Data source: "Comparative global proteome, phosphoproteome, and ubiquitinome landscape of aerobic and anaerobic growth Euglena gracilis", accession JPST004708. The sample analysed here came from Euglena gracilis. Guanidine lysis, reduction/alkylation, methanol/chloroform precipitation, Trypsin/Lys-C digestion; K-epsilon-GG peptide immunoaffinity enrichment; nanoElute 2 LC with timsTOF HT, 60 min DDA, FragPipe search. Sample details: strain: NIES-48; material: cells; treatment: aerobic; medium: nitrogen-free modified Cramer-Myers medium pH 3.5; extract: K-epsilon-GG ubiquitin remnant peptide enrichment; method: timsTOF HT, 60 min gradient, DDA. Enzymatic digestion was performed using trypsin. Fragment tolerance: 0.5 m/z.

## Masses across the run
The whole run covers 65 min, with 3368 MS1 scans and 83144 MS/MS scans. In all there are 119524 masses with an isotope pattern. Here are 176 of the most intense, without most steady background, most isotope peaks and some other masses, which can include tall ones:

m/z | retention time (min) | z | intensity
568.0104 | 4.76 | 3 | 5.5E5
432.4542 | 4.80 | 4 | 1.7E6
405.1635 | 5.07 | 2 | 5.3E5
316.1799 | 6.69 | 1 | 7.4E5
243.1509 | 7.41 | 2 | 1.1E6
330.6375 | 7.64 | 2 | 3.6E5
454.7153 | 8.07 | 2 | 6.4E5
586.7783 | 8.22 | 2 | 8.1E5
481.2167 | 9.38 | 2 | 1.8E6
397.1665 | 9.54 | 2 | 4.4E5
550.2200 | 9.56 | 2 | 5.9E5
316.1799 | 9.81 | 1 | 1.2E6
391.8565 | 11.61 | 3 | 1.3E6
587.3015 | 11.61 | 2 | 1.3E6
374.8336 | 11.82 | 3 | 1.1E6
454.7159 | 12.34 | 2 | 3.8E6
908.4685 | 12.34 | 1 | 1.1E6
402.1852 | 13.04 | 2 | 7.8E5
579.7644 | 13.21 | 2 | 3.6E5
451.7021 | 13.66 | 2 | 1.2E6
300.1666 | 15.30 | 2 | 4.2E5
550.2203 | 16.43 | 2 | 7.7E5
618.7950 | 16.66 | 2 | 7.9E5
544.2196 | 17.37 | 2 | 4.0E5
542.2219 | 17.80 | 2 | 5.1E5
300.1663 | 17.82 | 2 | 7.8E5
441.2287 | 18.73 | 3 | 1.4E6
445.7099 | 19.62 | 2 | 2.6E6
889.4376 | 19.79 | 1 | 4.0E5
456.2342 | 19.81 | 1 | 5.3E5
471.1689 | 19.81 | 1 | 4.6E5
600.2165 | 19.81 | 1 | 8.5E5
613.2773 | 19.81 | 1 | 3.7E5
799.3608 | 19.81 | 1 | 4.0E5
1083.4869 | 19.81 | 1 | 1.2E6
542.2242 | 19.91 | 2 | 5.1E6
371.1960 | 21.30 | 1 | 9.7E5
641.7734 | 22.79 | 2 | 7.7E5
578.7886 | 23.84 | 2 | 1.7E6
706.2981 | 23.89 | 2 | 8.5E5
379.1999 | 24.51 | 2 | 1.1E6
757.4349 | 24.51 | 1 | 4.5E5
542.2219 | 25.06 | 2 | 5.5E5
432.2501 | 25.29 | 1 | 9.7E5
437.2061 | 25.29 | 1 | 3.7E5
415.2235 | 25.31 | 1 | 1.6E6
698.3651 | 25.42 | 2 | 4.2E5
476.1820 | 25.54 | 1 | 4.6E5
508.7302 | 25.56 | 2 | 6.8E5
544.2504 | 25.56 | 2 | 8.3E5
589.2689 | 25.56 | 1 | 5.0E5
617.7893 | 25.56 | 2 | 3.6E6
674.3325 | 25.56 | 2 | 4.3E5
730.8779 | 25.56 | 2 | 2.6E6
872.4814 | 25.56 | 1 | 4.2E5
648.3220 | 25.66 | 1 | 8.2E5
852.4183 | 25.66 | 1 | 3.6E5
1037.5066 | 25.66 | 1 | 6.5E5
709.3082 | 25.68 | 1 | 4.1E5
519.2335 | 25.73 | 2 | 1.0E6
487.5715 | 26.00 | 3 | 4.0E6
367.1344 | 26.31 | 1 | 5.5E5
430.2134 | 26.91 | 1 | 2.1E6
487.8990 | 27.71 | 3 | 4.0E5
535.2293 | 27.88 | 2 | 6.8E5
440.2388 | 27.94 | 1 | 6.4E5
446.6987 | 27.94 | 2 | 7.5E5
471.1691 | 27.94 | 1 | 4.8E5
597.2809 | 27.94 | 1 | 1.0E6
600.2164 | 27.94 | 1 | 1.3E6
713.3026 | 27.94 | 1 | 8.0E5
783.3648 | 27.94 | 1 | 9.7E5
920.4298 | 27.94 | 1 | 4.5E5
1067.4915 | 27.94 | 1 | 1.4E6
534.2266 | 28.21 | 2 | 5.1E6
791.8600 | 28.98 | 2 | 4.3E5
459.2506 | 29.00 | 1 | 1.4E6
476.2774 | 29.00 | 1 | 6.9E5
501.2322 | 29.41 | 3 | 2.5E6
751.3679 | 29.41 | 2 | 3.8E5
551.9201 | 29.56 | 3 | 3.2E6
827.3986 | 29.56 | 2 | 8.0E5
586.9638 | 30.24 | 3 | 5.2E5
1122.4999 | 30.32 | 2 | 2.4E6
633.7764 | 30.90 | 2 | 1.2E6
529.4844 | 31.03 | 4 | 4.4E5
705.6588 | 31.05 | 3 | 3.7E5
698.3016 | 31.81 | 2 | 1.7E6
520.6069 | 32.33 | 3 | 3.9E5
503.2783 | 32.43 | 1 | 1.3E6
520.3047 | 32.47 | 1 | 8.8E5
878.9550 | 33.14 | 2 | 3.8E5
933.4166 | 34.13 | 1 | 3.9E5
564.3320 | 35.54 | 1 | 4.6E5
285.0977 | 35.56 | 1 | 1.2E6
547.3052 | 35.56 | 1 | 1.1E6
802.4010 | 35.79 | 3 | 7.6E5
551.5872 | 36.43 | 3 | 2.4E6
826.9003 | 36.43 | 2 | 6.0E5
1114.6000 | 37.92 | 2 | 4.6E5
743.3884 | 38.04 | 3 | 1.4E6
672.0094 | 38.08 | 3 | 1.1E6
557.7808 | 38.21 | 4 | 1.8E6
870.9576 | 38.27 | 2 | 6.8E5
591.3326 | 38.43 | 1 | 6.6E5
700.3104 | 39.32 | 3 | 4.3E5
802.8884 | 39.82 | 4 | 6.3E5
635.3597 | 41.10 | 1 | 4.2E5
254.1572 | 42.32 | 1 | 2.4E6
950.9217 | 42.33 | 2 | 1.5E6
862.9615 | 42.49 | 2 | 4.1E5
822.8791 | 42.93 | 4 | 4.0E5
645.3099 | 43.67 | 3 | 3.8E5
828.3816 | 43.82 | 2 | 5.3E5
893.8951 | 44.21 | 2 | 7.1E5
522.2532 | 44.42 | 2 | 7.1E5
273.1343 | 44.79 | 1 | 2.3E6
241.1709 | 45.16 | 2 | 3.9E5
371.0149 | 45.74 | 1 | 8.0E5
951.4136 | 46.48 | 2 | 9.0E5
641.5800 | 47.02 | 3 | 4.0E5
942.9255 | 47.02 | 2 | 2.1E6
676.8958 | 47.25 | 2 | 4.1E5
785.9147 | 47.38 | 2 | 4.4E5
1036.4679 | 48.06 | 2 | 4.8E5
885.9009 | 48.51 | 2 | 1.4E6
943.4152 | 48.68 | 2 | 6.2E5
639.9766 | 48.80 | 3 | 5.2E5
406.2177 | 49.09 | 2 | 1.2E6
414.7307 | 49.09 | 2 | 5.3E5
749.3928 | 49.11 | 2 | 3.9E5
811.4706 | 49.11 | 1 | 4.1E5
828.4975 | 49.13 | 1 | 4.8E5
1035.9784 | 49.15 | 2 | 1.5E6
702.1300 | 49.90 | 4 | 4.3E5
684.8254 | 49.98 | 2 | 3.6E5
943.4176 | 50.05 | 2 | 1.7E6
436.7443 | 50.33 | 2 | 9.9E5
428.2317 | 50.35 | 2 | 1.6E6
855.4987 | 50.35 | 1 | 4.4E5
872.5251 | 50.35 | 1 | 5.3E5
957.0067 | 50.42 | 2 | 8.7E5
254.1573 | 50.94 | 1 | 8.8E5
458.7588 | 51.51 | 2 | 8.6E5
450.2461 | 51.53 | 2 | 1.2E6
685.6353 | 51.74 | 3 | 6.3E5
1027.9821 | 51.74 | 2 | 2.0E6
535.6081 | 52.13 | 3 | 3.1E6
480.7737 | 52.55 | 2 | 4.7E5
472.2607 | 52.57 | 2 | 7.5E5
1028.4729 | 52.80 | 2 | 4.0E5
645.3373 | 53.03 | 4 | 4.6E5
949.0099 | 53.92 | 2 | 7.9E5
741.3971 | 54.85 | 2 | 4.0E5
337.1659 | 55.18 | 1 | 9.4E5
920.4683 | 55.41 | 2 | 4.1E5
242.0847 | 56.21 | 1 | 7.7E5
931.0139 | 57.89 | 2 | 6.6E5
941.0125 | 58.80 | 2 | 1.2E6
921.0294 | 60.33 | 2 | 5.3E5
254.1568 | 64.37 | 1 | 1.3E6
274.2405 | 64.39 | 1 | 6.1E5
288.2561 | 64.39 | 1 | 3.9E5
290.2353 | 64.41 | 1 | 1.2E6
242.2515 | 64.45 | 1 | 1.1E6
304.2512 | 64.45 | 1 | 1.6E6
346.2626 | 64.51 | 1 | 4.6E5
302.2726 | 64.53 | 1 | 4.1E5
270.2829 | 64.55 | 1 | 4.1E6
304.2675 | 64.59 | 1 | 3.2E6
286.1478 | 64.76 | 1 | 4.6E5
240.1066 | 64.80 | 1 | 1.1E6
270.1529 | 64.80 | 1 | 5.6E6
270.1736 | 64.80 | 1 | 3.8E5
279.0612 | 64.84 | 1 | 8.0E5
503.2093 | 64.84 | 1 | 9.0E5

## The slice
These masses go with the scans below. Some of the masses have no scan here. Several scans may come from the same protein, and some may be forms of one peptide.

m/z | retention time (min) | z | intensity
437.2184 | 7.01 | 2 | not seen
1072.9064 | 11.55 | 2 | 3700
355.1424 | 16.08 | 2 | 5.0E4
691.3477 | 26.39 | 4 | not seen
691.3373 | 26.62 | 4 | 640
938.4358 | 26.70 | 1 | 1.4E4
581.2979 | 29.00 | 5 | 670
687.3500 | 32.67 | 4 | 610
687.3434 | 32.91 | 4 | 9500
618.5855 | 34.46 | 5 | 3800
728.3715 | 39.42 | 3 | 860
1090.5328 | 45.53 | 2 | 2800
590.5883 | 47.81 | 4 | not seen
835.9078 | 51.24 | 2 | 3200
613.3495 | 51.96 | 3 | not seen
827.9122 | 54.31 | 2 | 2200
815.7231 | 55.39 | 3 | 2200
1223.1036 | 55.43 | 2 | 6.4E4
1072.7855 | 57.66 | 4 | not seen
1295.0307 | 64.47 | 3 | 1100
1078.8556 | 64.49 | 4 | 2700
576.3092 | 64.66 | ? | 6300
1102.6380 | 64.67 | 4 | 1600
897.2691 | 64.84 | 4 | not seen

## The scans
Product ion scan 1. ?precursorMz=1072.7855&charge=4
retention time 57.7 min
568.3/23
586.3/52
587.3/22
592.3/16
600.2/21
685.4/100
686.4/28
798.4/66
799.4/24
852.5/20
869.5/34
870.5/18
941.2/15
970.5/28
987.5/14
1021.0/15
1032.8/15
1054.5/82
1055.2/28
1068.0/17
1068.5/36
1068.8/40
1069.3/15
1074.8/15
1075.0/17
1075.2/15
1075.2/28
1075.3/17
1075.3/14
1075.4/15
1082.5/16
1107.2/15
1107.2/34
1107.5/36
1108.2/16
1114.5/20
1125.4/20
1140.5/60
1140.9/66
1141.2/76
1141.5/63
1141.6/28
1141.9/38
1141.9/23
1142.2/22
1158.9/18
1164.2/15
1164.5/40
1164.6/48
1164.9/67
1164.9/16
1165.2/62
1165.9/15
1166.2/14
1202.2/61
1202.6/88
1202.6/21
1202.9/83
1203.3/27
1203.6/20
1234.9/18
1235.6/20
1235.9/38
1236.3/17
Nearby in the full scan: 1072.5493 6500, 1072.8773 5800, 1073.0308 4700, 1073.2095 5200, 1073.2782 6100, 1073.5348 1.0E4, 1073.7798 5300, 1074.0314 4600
Annotated peaks: no assignments
Interpretation: none found

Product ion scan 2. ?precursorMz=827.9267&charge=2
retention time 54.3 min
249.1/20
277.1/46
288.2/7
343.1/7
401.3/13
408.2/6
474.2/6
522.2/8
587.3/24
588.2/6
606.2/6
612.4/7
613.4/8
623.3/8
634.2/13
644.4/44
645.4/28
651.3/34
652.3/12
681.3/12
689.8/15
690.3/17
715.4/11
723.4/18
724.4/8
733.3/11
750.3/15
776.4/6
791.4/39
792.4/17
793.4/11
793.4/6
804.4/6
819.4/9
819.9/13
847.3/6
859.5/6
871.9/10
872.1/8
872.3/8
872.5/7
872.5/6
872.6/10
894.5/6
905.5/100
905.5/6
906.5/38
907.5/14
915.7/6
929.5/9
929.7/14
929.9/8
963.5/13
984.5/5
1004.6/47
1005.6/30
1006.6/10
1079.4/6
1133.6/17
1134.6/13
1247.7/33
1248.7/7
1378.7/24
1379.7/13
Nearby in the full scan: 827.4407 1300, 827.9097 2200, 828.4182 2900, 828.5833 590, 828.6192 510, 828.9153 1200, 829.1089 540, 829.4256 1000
Annotated peaks: y7 905.5; y8 1004.6; b2 277.1; y5 644.4; y6 791.4; b5 651.3; y10 1247.7; y8 isotope 1005.6; y4 587.3; y11 1378.7; a2 249.1; y11++ 690.3; y9 1133.6; y6 isotope 792.4; b6 750.3; p-NH3++ 819.9; y11 isotope 1379.7; y3 401.3; b5-NH3 634.2; y9 isotope 1134.6; b5 isotope 652.3; b6-NH3 733.3; a5 623.3; b4 522.2; y2 288.2; y10 isotope 1248.7; b3 408.2; y4 isotope 588.2; b7-NH3 847.3
Interpretation: YIMNEVNFGWLIR
Match confidence: 0.99
From: Cytochrome b6 (petB, P31480, Euglena gracilis)

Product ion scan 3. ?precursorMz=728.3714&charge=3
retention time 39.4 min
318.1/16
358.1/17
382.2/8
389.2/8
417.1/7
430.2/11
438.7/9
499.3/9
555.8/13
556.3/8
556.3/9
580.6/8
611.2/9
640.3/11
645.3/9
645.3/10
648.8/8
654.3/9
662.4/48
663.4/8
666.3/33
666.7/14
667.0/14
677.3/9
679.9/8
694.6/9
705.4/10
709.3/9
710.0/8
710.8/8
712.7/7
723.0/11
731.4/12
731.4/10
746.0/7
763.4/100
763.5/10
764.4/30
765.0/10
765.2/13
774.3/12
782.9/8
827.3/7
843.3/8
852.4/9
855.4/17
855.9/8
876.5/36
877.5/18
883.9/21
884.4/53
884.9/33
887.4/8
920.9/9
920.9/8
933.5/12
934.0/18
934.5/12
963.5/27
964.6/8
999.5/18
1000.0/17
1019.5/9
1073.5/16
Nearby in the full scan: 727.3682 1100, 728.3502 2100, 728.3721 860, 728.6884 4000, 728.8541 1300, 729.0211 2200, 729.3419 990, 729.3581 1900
Annotated peaks: y6 763.4; y15++ 884.4; y5 662.4; y7 876.5; y17+++ 666.3; y8 963.5; y16++ 934.0; y7 isotope 877.5; y17++ 999.5; y14++ 855.4; b3 318.1; b10 1073.5; y9++ 555.8; b7 774.3; y12++ 705.4; b18++ 1019.5; b12-H2O++ or y5-NH3 645.3; y4 499.3; b12++ 654.3; b16++ 920.9; b6 611.2; y7++ 438.7; y8 isotope 964.6; y11++ 648.8; b8 887.4; b15++ 843.3; a4 389.2; y5 isotope 663.4; y6++ 382.2; b13++ 710.8; b4 417.1
Interpretation: GEMVGHYLGEFSITYRPVK
Match confidence: 0.99
From: 40S small subunit ribosomal protein uS19 (A0A7L5NXX2, Euglena gracilis)

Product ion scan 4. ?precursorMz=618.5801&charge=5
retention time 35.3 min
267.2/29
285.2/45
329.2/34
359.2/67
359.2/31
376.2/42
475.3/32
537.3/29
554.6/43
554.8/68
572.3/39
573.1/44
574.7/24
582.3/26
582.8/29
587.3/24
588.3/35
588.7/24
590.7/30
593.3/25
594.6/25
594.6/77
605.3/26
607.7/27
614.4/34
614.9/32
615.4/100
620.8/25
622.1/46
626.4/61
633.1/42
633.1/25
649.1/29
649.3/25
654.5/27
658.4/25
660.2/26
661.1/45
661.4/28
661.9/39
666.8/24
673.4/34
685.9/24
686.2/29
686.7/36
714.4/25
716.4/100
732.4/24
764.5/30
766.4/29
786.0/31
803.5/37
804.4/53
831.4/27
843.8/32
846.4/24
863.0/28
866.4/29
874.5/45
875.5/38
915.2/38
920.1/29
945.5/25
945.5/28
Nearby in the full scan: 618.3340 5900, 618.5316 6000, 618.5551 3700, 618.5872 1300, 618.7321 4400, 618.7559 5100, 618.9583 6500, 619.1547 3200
Annotated peaks: no assignments
Interpretation: unassigned

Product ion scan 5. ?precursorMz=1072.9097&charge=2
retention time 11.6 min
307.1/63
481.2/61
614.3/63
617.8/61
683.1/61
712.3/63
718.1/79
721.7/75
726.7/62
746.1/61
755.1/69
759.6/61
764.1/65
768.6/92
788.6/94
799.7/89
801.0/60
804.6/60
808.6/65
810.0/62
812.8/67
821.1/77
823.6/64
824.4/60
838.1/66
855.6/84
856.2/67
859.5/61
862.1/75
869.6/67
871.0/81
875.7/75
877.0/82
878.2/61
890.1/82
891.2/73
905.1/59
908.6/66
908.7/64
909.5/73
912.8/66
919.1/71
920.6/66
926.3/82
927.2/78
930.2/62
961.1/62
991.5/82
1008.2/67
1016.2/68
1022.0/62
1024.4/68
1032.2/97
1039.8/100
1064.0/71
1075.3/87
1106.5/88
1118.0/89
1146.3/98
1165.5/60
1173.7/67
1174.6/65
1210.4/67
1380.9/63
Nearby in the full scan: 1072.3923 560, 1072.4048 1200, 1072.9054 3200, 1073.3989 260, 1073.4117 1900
Annotated peaks: no assignments
Interpretation: no reliable match

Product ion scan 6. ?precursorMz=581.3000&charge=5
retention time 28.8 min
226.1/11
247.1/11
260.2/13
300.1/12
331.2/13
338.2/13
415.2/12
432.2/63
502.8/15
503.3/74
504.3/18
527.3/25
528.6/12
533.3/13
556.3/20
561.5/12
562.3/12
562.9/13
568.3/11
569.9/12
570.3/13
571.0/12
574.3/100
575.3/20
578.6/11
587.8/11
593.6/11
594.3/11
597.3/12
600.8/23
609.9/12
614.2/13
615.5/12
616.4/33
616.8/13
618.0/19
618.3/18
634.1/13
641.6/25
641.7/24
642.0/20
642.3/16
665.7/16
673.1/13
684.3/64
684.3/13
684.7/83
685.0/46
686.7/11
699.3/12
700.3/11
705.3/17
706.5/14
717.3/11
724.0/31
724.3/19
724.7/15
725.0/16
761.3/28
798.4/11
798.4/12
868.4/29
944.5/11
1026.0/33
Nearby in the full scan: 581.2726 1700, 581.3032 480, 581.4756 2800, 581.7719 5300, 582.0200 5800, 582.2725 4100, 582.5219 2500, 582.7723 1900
Annotated peaks: y6 574.3; b19+++ 684.7; y5 503.3; y4 432.2; b19++ 1026.0; b7 761.3; b11++ 600.8; y6 isotope 575.3; y6-H2O 556.3; y5 isotope 504.3; y7 705.3; y3 331.2; y4-NH3 415.2; b14++ 798.4
Interpretation: REGGETMKLVVTRHEQAAGFMAATVGR
Match confidence: 0.99
From: 2-oxoglutarate decarboxylase (2-ogdc, A0A2Z5WHY1, Euglena gracilis)

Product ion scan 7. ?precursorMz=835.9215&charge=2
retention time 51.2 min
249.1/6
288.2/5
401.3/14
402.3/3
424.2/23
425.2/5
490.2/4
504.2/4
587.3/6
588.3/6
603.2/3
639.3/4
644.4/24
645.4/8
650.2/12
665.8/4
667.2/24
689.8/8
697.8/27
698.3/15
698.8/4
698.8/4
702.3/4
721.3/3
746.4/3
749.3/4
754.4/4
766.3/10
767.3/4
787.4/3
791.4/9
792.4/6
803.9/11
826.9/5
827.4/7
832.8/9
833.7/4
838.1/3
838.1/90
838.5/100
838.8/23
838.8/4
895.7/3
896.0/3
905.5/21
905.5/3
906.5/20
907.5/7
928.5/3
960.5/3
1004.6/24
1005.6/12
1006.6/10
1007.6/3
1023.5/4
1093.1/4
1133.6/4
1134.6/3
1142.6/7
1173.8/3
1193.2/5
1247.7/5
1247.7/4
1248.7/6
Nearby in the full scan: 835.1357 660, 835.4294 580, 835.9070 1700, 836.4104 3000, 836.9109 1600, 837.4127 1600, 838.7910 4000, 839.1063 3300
Relative to scan 2, the neutral mass is about 15.99 Da heavier. Shared peaks include that scan's y3, y4, y5, y6, y7, y8, y9 and y10. Moved by the same mass, divided by the ion's charge: scan 2's b3 to 424.2, b5 to 667.2, b6 to 766.3, y11++ to 697.8.
Annotated peaks: y11++ 697.8; y5 644.4; b5 667.2; y8 1004.6; b3 424.2; y7 905.5; y3 401.3; y8 isotope 1005.6; b5-NH3 650.2; b6 766.3; y6 791.4; y5 isotope 645.4; y4 587.3; a2 249.1; b3 isotope 425.2; p-H2O++ 826.9; y10 1247.7; y2 288.2; b6 isotope 767.3; y9 1133.6; b6-NH3 749.3; a5 639.3; y12++ 754.4; y3 isotope 402.3; y9 isotope 1134.6
Interpretation: YIM[+15.9949]NEVNFGWLIR
Match confidence: 0.99
From: Cytochrome b6 (petB, P31480, Euglena gracilis)

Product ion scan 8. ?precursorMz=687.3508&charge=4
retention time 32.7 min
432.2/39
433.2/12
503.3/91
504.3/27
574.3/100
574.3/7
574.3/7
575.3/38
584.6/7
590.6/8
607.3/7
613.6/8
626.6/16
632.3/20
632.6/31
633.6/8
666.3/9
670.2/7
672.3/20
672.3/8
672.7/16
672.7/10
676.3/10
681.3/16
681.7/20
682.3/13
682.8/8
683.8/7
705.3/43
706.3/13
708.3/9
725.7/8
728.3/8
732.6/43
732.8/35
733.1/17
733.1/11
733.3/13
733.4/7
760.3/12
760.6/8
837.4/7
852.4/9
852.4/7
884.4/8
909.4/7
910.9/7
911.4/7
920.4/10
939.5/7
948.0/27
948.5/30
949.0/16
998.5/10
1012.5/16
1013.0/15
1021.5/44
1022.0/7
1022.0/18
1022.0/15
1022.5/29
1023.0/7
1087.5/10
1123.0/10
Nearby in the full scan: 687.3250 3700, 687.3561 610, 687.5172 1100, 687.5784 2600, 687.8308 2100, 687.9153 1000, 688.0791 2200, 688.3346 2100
Against scan 6, this peptide measures about 156.09 Da lighter. Shared peaks include that scan's y4, y5, y6 and y7. Shifted by that mass, divided by the ion's charge: that scan's b19++ to 948.5 (b18++ here), b19+++ to 632.6 (b18+++ here).
Annotated peaks: y6 574.3; y5 503.3; b19++ 1021.5; y7 705.3; y4 432.2; b18+++ 632.6; b18++ 948.5; y5 isotope 504.3; b19+++ 681.7; y19+++ 672.3; b19-H2O++ 1012.5; b7 733.3; y7 isotope 706.3; y4 isotope 433.2; b21++ 1123.0; b20++ 1087.5; y8 852.4; b16++ 884.4; y9 909.4
Interpretation: EGGETMKLVVTRHEQAAGFMAATVGR
Match confidence: 0.90
From: 2-oxoglutarate decarboxylase (2-ogdc, A0A2Z5WHY1, Euglena gracilis)

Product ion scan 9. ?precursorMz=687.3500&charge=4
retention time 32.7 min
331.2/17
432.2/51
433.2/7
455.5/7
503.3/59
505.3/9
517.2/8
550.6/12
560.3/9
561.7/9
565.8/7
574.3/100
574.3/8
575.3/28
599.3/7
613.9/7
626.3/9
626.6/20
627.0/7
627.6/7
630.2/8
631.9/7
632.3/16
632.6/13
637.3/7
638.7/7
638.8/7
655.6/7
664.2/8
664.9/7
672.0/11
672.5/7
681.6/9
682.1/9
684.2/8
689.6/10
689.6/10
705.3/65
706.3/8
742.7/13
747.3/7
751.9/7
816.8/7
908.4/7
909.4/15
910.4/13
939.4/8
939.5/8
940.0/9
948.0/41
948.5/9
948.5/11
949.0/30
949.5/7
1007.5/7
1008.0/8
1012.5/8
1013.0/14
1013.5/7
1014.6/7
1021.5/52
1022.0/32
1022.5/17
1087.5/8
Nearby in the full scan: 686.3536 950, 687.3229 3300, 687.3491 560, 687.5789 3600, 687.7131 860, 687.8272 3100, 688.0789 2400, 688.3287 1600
The same precursor as scan 8 and at about the same time. Recurring here: scan 8's b19++, b19+++, b20++, y4, y5, y6, y7 and y9.
Annotated peaks: y6 574.3; y7 705.3; y5 503.3; b19++ 1021.5; y4 432.2; b18++ 948.0; y3 331.2; b18+++ 632.3; y9 909.4; b19+++ 681.6; b19-H2O++ 1012.5; y7 isotope 706.3; b20++ 1087.5; y19++ 1007.5; y4 isotope 433.2
Interpretation: EGGETMKLVVTRHEQAAGFMAATVGR
Match confidence: 0.90
From: 2-oxoglutarate decarboxylase (2-ogdc, A0A2Z5WHY1, Euglena gracilis)

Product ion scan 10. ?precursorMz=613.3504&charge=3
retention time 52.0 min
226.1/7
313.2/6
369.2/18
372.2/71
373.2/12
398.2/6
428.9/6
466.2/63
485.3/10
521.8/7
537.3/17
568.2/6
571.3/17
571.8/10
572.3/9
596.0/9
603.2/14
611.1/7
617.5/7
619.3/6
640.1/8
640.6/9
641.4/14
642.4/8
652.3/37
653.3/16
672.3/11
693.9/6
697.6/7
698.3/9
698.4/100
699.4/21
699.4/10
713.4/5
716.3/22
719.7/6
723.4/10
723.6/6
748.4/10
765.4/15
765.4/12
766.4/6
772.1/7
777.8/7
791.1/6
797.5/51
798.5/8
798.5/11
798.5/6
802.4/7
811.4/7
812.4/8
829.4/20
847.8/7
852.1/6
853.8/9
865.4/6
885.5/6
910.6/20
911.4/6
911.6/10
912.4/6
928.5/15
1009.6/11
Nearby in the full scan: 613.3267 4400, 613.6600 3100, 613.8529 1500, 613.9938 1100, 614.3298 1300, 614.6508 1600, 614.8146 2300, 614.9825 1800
Annotated peaks: y7 698.4; y3 372.2; y8 797.5; b7 716.3; y7 isotope 699.4; b8 829.4; y9 910.6; b11++ 571.3; b9 928.5; b6 603.2; y6 641.4; y10 1009.6; y4 485.3; y8 isotope 798.5; b8-H2O 811.4; b3-NH3 313.2; y14++ 719.7
Interpretation: SQNASDILVIVGGVIPQK
Match confidence: 0.99
From: methylmalonyl-CoA mutase (MCM, B7XBM0, Euglena gracilis)

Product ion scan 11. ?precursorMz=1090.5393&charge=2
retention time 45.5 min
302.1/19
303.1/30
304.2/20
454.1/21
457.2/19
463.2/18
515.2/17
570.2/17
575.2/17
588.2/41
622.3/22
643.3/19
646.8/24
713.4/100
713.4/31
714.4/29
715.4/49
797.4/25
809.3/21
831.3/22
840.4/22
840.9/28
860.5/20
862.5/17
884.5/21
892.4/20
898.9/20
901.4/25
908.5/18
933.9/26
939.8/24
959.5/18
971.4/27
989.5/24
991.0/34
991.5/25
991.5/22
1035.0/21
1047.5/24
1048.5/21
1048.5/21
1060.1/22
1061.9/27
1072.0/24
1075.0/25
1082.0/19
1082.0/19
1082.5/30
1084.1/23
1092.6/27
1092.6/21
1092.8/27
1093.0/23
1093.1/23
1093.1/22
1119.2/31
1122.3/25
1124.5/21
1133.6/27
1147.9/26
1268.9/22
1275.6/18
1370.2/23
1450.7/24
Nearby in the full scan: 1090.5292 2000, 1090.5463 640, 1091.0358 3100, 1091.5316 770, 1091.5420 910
Annotated peaks: y6 713.4; b5 588.2; y17++ 991.0; p-NH3++ 1082.5; y2 303.1; y10 1133.6; b8-H2O 901.4; b9 1047.5; b13-NH3 1450.7; y15++ 840.4; b7-NH3 831.3; y7 860.5; b5-H2O 570.2
Interpretation: TVWNSPYAQSDAFPLTVQR
Match confidence: 0.90
From: 2-oxoglutarate decarboxylase (2-ogdc, A0A2Z5WHY1, Euglena gracilis)

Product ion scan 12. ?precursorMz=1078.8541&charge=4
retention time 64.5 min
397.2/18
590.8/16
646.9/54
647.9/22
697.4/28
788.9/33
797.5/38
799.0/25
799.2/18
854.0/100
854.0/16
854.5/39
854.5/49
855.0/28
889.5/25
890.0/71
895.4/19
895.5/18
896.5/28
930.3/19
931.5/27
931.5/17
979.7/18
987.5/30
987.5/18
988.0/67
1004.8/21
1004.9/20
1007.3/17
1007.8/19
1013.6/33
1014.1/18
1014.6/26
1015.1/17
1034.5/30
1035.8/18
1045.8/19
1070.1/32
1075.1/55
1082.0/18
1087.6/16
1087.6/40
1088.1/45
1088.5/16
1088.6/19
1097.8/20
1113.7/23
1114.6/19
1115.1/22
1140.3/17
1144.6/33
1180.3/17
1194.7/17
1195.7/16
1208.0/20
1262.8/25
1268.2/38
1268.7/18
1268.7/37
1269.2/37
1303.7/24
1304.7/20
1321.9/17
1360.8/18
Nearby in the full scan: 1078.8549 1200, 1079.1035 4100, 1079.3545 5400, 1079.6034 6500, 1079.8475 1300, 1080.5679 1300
Annotated peaks: b16++ 854.0; b17++ 890.0; b12++ 646.9; y19++ 1088.1; b15++ 797.5; y22++ 1268.2; b19++ 1013.6; y20++ 1144.6; b20++ 1070.1; y17++ 987.5; b13++ 697.4; y23++ 1303.7; b21++ 1113.7; y27+++ 1007.8; y15++ 895.4; y21++ 1194.7
Interpretation: HPAKTLFLISAITSLLAFTLSLIAIFVPWSWKDTAVGQR
Match confidence: 0.90
From: Beta-type IP39 (b-IP39, Q65Z38, Euglena gracilis)

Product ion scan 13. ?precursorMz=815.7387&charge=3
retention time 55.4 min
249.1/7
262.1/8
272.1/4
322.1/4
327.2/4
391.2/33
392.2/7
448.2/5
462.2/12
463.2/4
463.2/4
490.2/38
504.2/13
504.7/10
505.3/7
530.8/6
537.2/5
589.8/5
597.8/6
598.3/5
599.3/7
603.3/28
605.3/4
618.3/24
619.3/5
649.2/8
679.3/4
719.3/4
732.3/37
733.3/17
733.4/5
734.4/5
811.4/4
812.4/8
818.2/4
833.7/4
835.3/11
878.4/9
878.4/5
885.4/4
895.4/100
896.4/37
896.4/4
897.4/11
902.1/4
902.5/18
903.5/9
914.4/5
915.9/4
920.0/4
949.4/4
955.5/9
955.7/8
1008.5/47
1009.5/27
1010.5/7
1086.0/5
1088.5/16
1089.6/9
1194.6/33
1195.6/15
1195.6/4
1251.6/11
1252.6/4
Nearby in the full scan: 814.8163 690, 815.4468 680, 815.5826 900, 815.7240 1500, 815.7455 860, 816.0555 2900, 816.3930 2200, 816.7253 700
Annotated peaks: y7 895.4; y8 1008.5; b4 490.2; y7 isotope 896.4; y6 732.3; y3 or b3 391.2; y9 1194.6; b5 603.3; y8 isotope 1009.5; y5 618.3; b8 902.5; y6 isotope 733.3; b9 1088.5; y9 isotope 1195.6; y4 504.2; a4 462.2; b10 1251.6; y8++ 504.7; b8 isotope 903.5; b9 isotope 1089.6; y7-NH3 878.4; y2 262.1; a2 249.1; y9++ 597.8; y7++ 448.2; y5 isotope 619.3; b14++ 914.4; y10++ 679.3; b11++ 719.3; b8-NH3 885.4; b10 isotope 1252.6
Interpretation: YINVIGNQWYWIYNNIESR
Match confidence: 0.99
From: Cytochrome c oxidase subunit 2 (COXII, Q9XN19, Euglena gracilis)

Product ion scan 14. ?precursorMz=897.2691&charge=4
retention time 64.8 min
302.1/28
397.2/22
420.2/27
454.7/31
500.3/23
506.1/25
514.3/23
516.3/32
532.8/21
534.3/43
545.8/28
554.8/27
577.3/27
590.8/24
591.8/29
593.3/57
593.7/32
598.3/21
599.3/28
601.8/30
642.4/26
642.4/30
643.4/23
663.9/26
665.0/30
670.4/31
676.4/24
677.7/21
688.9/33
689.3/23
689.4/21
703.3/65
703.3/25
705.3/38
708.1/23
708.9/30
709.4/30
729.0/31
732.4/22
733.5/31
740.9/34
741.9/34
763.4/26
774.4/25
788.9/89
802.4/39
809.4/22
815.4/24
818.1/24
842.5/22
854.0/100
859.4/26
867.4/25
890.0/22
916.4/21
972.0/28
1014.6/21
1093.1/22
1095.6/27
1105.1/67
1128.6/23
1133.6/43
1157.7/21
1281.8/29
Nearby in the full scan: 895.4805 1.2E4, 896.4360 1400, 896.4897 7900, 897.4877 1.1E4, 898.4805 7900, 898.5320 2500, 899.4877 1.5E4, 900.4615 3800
Annotated peaks: b16++ 854.0; y5 703.3; y9 1133.6; y6 802.4; b14++ 740.9; b17+++ 593.7; b8++ 454.7; y3 420.2; b10++ 554.8; b19+++ 676.4; b17++ 890.0
Interpretation: HPAKTLFLISAITSLLAFTLSLIAIFVPWSWK picked at isotope +1
Match confidence: 0.90
From: Beta-type IP39 (b-IP39, Q65Z38, Euglena gracilis)

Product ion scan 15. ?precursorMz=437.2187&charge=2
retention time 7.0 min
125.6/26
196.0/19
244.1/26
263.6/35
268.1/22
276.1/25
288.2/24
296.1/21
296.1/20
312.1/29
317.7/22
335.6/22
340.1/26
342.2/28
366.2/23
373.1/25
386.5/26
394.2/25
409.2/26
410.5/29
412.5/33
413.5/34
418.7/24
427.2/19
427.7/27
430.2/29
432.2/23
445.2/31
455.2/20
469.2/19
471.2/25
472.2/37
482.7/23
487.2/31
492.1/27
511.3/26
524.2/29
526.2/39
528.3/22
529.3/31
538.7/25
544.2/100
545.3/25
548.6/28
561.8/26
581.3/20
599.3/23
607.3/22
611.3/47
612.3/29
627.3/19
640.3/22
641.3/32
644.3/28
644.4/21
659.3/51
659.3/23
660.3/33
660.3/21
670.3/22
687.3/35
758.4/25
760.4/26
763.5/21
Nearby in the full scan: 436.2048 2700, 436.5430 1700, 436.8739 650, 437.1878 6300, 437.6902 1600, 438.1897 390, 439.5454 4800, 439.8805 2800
Annotated peaks: no assignments
Interpretation: none found

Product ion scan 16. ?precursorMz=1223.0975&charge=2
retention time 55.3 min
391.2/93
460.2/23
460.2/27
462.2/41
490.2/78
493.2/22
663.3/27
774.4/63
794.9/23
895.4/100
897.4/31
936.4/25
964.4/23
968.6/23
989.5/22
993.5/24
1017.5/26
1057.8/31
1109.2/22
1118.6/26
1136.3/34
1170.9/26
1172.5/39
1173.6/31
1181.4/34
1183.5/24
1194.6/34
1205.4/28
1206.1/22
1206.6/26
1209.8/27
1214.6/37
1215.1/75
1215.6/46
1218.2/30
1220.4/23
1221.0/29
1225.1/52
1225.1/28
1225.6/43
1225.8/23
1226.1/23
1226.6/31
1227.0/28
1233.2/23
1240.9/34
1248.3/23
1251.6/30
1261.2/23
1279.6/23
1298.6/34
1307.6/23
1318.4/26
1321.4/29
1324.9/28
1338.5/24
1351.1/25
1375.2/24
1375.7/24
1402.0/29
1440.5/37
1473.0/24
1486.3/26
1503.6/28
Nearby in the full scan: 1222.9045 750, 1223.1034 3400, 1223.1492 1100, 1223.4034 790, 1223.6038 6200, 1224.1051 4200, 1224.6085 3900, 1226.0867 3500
The same neutral mass as scan 13, at another charge and at about the same time. Shared peaks include scan 13's b4, b10, y7 and y9.
Annotated peaks: y7 895.4; y3 or b3 391.2; b4 490.2; p-NH3++ 1215.1; b7 774.4; a4 462.2; y9 1194.6; b10 1251.6
Interpretation: YINVIGNQWYWIYNNIESR
Match confidence: 0.90
From: Cytochrome c oxidase subunit 2 (COXII, Q9XN19, Euglena gracilis)

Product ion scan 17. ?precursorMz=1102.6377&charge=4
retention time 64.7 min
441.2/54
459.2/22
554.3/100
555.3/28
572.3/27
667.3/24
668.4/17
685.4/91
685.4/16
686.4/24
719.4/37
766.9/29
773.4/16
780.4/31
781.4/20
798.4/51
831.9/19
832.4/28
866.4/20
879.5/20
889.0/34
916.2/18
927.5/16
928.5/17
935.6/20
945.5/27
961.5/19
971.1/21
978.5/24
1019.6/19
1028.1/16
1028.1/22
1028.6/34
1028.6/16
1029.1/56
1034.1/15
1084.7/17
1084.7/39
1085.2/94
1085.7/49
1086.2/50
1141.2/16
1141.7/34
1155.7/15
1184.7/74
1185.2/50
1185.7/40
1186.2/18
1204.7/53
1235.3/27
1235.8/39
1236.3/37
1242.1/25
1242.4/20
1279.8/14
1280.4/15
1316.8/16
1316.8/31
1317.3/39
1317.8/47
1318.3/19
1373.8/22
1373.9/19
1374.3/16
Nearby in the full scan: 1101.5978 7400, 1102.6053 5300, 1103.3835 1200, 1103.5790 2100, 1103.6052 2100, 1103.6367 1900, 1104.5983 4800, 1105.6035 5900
Annotated peaks: b5-H2O 554.3; y18++ 1085.2; b6 685.4; y20++ 1184.7; b4-H2O 441.2; b7 798.4; y21++ 1235.8; b7-H2O 780.4; y22++ 1316.8; b5-H2O isotope 555.3; b5 572.3; b8 945.5; y31+++ 1242.1; b6-H2O 667.3; y17++ 1028.1; b4 459.2; y16++ 971.1; y15++ 935.6; b7-H2O isotope 781.4; y23+++ 916.2; b8-H2O 927.5; y19++ 1141.2
Interpretation: EIESIILFFDQTIILYTSIINALIVGIIIIIRKWYNR
Match confidence: 0.99
From: Cytochrome c oxidase subunit 2 (COXII, Q9XN19, Euglena gracilis)

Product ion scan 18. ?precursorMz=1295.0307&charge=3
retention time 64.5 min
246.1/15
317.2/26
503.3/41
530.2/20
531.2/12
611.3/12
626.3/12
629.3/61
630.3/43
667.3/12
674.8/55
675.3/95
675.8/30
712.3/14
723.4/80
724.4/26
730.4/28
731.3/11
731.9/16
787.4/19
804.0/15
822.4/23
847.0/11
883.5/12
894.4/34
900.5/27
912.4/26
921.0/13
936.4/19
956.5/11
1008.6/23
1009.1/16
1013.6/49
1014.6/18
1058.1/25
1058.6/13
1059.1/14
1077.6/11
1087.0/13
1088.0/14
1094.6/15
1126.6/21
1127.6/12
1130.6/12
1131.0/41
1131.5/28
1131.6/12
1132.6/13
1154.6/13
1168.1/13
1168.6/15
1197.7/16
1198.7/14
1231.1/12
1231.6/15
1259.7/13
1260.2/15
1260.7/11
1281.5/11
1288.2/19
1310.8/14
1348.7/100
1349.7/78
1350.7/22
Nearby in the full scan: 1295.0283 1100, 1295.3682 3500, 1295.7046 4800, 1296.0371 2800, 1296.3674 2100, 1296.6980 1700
Annotated peaks: y11 1348.7; y11++ 675.3; y6 723.4; y11 isotope 1349.7; b5 629.3; b9 or y18++ 1013.6; y4 503.3; y20++ 1131.0; b6 730.4; b8 900.5; y3 317.2; y6 isotope 724.4; b20++ 1058.1; y7 822.4; b10 1126.6; b4 530.2; b7 787.4; b11 1197.7; b22++ 1168.6; y2 246.1; b11 isotope 1198.7; b6-H2O 712.3; b12 1310.8; y19++ 1087.0; y10++ 626.3; b5-H2O 611.3; b10 isotope 1127.6; b21-H2O++ 1077.6; b6 isotope 731.3
Interpretation: ELTWVTGIILAILTVSFGVTGYSLPWDQVGYWAVK
Match confidence: 0.99
From: Cytochrome b6 (petB, P31480, Euglena gracilis)

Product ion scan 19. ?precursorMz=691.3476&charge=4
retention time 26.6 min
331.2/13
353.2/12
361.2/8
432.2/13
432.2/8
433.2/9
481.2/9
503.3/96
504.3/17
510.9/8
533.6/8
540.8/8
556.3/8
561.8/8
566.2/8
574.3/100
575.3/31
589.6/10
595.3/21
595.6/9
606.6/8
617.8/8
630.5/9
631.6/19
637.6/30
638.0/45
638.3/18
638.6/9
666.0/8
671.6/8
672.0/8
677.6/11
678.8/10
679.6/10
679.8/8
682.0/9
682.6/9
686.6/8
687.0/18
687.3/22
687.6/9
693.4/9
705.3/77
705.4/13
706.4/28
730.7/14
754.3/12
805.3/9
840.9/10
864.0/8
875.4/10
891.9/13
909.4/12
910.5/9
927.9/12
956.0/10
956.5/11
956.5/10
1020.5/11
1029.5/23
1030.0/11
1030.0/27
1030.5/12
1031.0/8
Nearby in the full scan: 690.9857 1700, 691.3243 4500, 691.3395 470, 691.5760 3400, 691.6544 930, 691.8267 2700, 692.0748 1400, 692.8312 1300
Compared with scan 8, the neutral mass is about 15.99 Da heavier. Shared peaks include scan 8's y4, y5, y6, y7, y9 and y19+++. Moved by the same mass, divided by the ion's charge: scan 8's b16++ to 891.9, b18++ to 956.5, b18+++ to 638.0.
Annotated peaks: y6 574.3; y5 503.3; y7 705.3; b18+++ 638.0; y6 isotope 575.3; b19++ 1030.0; y5 isotope 504.3; y4 432.2; b16++ 891.9; y3 331.2; y9 909.4; y7++ 353.2; b17++ 927.9; b18++ 956.5; b9++ 481.2; y6-H2O 556.3; y19+++ 672.0
Interpretation: EGGETM[+15.9949]KLVVTRHEQAAGFMAATVGR
Match confidence: 0.90
From: 2-oxoglutarate decarboxylase (2-ogdc, A0A2Z5WHY1, Euglena gracilis)

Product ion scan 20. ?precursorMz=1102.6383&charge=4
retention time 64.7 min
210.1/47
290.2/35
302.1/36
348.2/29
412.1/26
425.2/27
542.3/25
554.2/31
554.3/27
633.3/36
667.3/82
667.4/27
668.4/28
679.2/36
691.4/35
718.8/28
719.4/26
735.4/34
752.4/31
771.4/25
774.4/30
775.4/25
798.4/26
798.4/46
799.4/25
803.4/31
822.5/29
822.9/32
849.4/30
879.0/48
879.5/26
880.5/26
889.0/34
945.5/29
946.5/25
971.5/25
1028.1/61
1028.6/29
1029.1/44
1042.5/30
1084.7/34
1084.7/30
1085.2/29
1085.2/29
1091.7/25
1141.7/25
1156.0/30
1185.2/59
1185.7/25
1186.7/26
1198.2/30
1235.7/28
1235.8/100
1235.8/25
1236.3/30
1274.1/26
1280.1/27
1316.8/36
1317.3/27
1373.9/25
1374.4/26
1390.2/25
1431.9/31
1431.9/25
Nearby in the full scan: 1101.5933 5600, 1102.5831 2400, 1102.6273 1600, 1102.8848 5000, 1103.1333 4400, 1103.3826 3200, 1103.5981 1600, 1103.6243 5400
Same precursor as scan 17 and at about the same time. The peaks in common include scan 17's b7, b8, y17++, y20++, y21++ and y22++.
Annotated peaks: y21++ 1235.8; b6-H2O 667.3; y17++ 1028.1; y20++ 1185.2; y14++ 879.0; b7 798.4; y22++ 1316.8; y18++ 1084.7; b5-H2O 554.2; y13++ 822.5; b8 945.5; b7 isotope 799.4
Interpretation: EIESIILFFDQTIILYTSIINALIVGIIIIIRKWYNR
Match confidence: 0.90
From: Cytochrome c oxidase subunit 2 (COXII, Q9XN19, Euglena gracilis)

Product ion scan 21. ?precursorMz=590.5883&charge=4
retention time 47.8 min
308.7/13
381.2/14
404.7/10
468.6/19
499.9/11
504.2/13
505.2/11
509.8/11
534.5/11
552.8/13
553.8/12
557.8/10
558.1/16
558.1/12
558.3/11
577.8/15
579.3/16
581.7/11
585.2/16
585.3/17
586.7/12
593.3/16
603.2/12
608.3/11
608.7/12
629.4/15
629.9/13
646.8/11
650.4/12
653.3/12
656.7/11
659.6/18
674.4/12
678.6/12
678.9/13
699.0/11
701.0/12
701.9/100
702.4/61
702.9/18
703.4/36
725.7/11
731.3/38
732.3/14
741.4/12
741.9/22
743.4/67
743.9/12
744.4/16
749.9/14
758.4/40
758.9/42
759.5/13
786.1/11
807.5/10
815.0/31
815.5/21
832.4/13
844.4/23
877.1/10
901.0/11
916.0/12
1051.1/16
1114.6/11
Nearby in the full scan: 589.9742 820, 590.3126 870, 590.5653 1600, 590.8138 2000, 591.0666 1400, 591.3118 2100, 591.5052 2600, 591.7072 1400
Annotated peaks: no assignments
Interpretation: unidentified

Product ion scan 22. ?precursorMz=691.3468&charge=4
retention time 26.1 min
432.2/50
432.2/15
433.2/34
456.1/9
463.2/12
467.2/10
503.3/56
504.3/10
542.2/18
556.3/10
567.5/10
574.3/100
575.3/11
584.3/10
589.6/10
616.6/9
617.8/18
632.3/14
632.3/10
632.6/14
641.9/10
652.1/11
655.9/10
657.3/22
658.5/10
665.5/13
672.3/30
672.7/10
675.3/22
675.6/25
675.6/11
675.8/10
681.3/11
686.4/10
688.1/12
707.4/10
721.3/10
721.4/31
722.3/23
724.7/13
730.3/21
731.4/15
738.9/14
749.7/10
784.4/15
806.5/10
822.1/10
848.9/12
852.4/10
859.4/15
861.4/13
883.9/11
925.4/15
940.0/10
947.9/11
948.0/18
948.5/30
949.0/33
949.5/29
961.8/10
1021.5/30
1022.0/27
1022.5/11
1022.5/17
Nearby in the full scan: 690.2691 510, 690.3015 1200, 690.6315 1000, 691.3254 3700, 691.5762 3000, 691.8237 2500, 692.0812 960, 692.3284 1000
Same precursor as scan 19 and at about the same time. A modification may sit on another residue here, which would move the fragments between the two sites. Recurring here: that scan's y4, y5 and y6.
Annotated peaks: y6 574.3; y5 503.3; y4 432.2; y7 721.4; b18++ 948.5; b19++ 1021.5; y9 925.4; b14++ 784.4; y6 isotope 575.3; b16++ 883.9; y5 isotope 504.3; y6-H2O 556.3; b5-H2O 456.1
Interpretation: EGGETMKLVVTRHEQAAGFM[+15.9949]AATVGR
Match confidence: 0.90
From: 2-oxoglutarate decarboxylase (2-ogdc, A0A2Z5WHY1, Euglena gracilis)

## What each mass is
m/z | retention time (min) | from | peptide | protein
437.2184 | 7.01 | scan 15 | no label | -
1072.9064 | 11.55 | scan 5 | no label | -
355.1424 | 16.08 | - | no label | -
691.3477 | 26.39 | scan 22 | EGGETMKLVVTRHEQAAGFM[+15.9949]AATVGR | 2-ogdc
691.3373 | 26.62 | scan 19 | EGGETM[+15.9949]KLVVTRHEQAAGFMAATVGR | 2-ogdc
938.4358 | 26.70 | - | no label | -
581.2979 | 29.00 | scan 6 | REGGETMKLVVTRHEQAAGFMAATVGR | 2-ogdc
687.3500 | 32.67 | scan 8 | EGGETMKLVVTRHEQAAGFMAATVGR | 2-ogdc
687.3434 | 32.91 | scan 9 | EGGETMKLVVTRHEQAAGFMAATVGR | 2-ogdc
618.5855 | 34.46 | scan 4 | no label | -
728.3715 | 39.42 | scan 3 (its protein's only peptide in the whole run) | GEMVGHYLGEFSITYRPVK | 40S small subunit ribosomal protein uS19 (A0A7L5NXX2) (rests on one peptide)
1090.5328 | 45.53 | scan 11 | TVWNSPYAQSDAFPLTVQR | 2-ogdc
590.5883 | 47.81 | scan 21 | no label | -
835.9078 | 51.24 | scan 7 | YIM[+15.9949]NEVNFGWLIR | petB
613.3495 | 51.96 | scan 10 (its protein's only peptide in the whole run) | SQNASDILVIVGGVIPQK | MCM (rests on one peptide)
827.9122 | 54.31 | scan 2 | YIMNEVNFGWLIR | petB
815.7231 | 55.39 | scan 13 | YINVIGNQWYWIYNNIESR | COXII
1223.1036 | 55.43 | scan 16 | YINVIGNQWYWIYNNIESR | COXII
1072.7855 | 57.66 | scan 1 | no label | -
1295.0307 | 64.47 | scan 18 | ELTWVTGIILAILTVSFGVTGYSLPWDQVGYWAVK | petB
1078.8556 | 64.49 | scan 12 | HPAKTLFLISAITSLLAFTLSLIAIFVPWSWKDTAVGQR | b-IP39
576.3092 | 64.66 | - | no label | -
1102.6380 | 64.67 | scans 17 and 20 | EIESIILFFDQTIILYTSIINALIVGIIIIIRKWYNR | COXII
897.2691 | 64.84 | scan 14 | HPAKTLFLISAITSLLAFTLSLIAIFVPWSWK picked at isotope +1 | b-IP39

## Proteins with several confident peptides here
- Scans 2, 7 and 18: 2 peptides of Cytochrome b6 (petB, P31480, Euglena gracilis). These scans cover residues 71-83 and 115-149 of its 215 residues.
- Scans 6, 8, 9, 11, 19 and 22: 3 peptides of 2-oxoglutarate decarboxylase (2-ogdc, A0A2Z5WHY1, Euglena gracilis). These scans cover residues 84-110 and 405-423 of its 633 residues.
- Scans 12 and 14: 2 peptides of Beta-type IP39 (b-IP39, Q65Z38, Euglena gracilis). These scans cover residues 10-48 of its 264 residues.
- Scans 13, 16, 17 and 20: 2 peptides of Cytochrome c oxidase subunit 2 (COXII, Q9XN19, Euglena gracilis). These scans cover residues 7-43 and 92-110 of its 196 residues.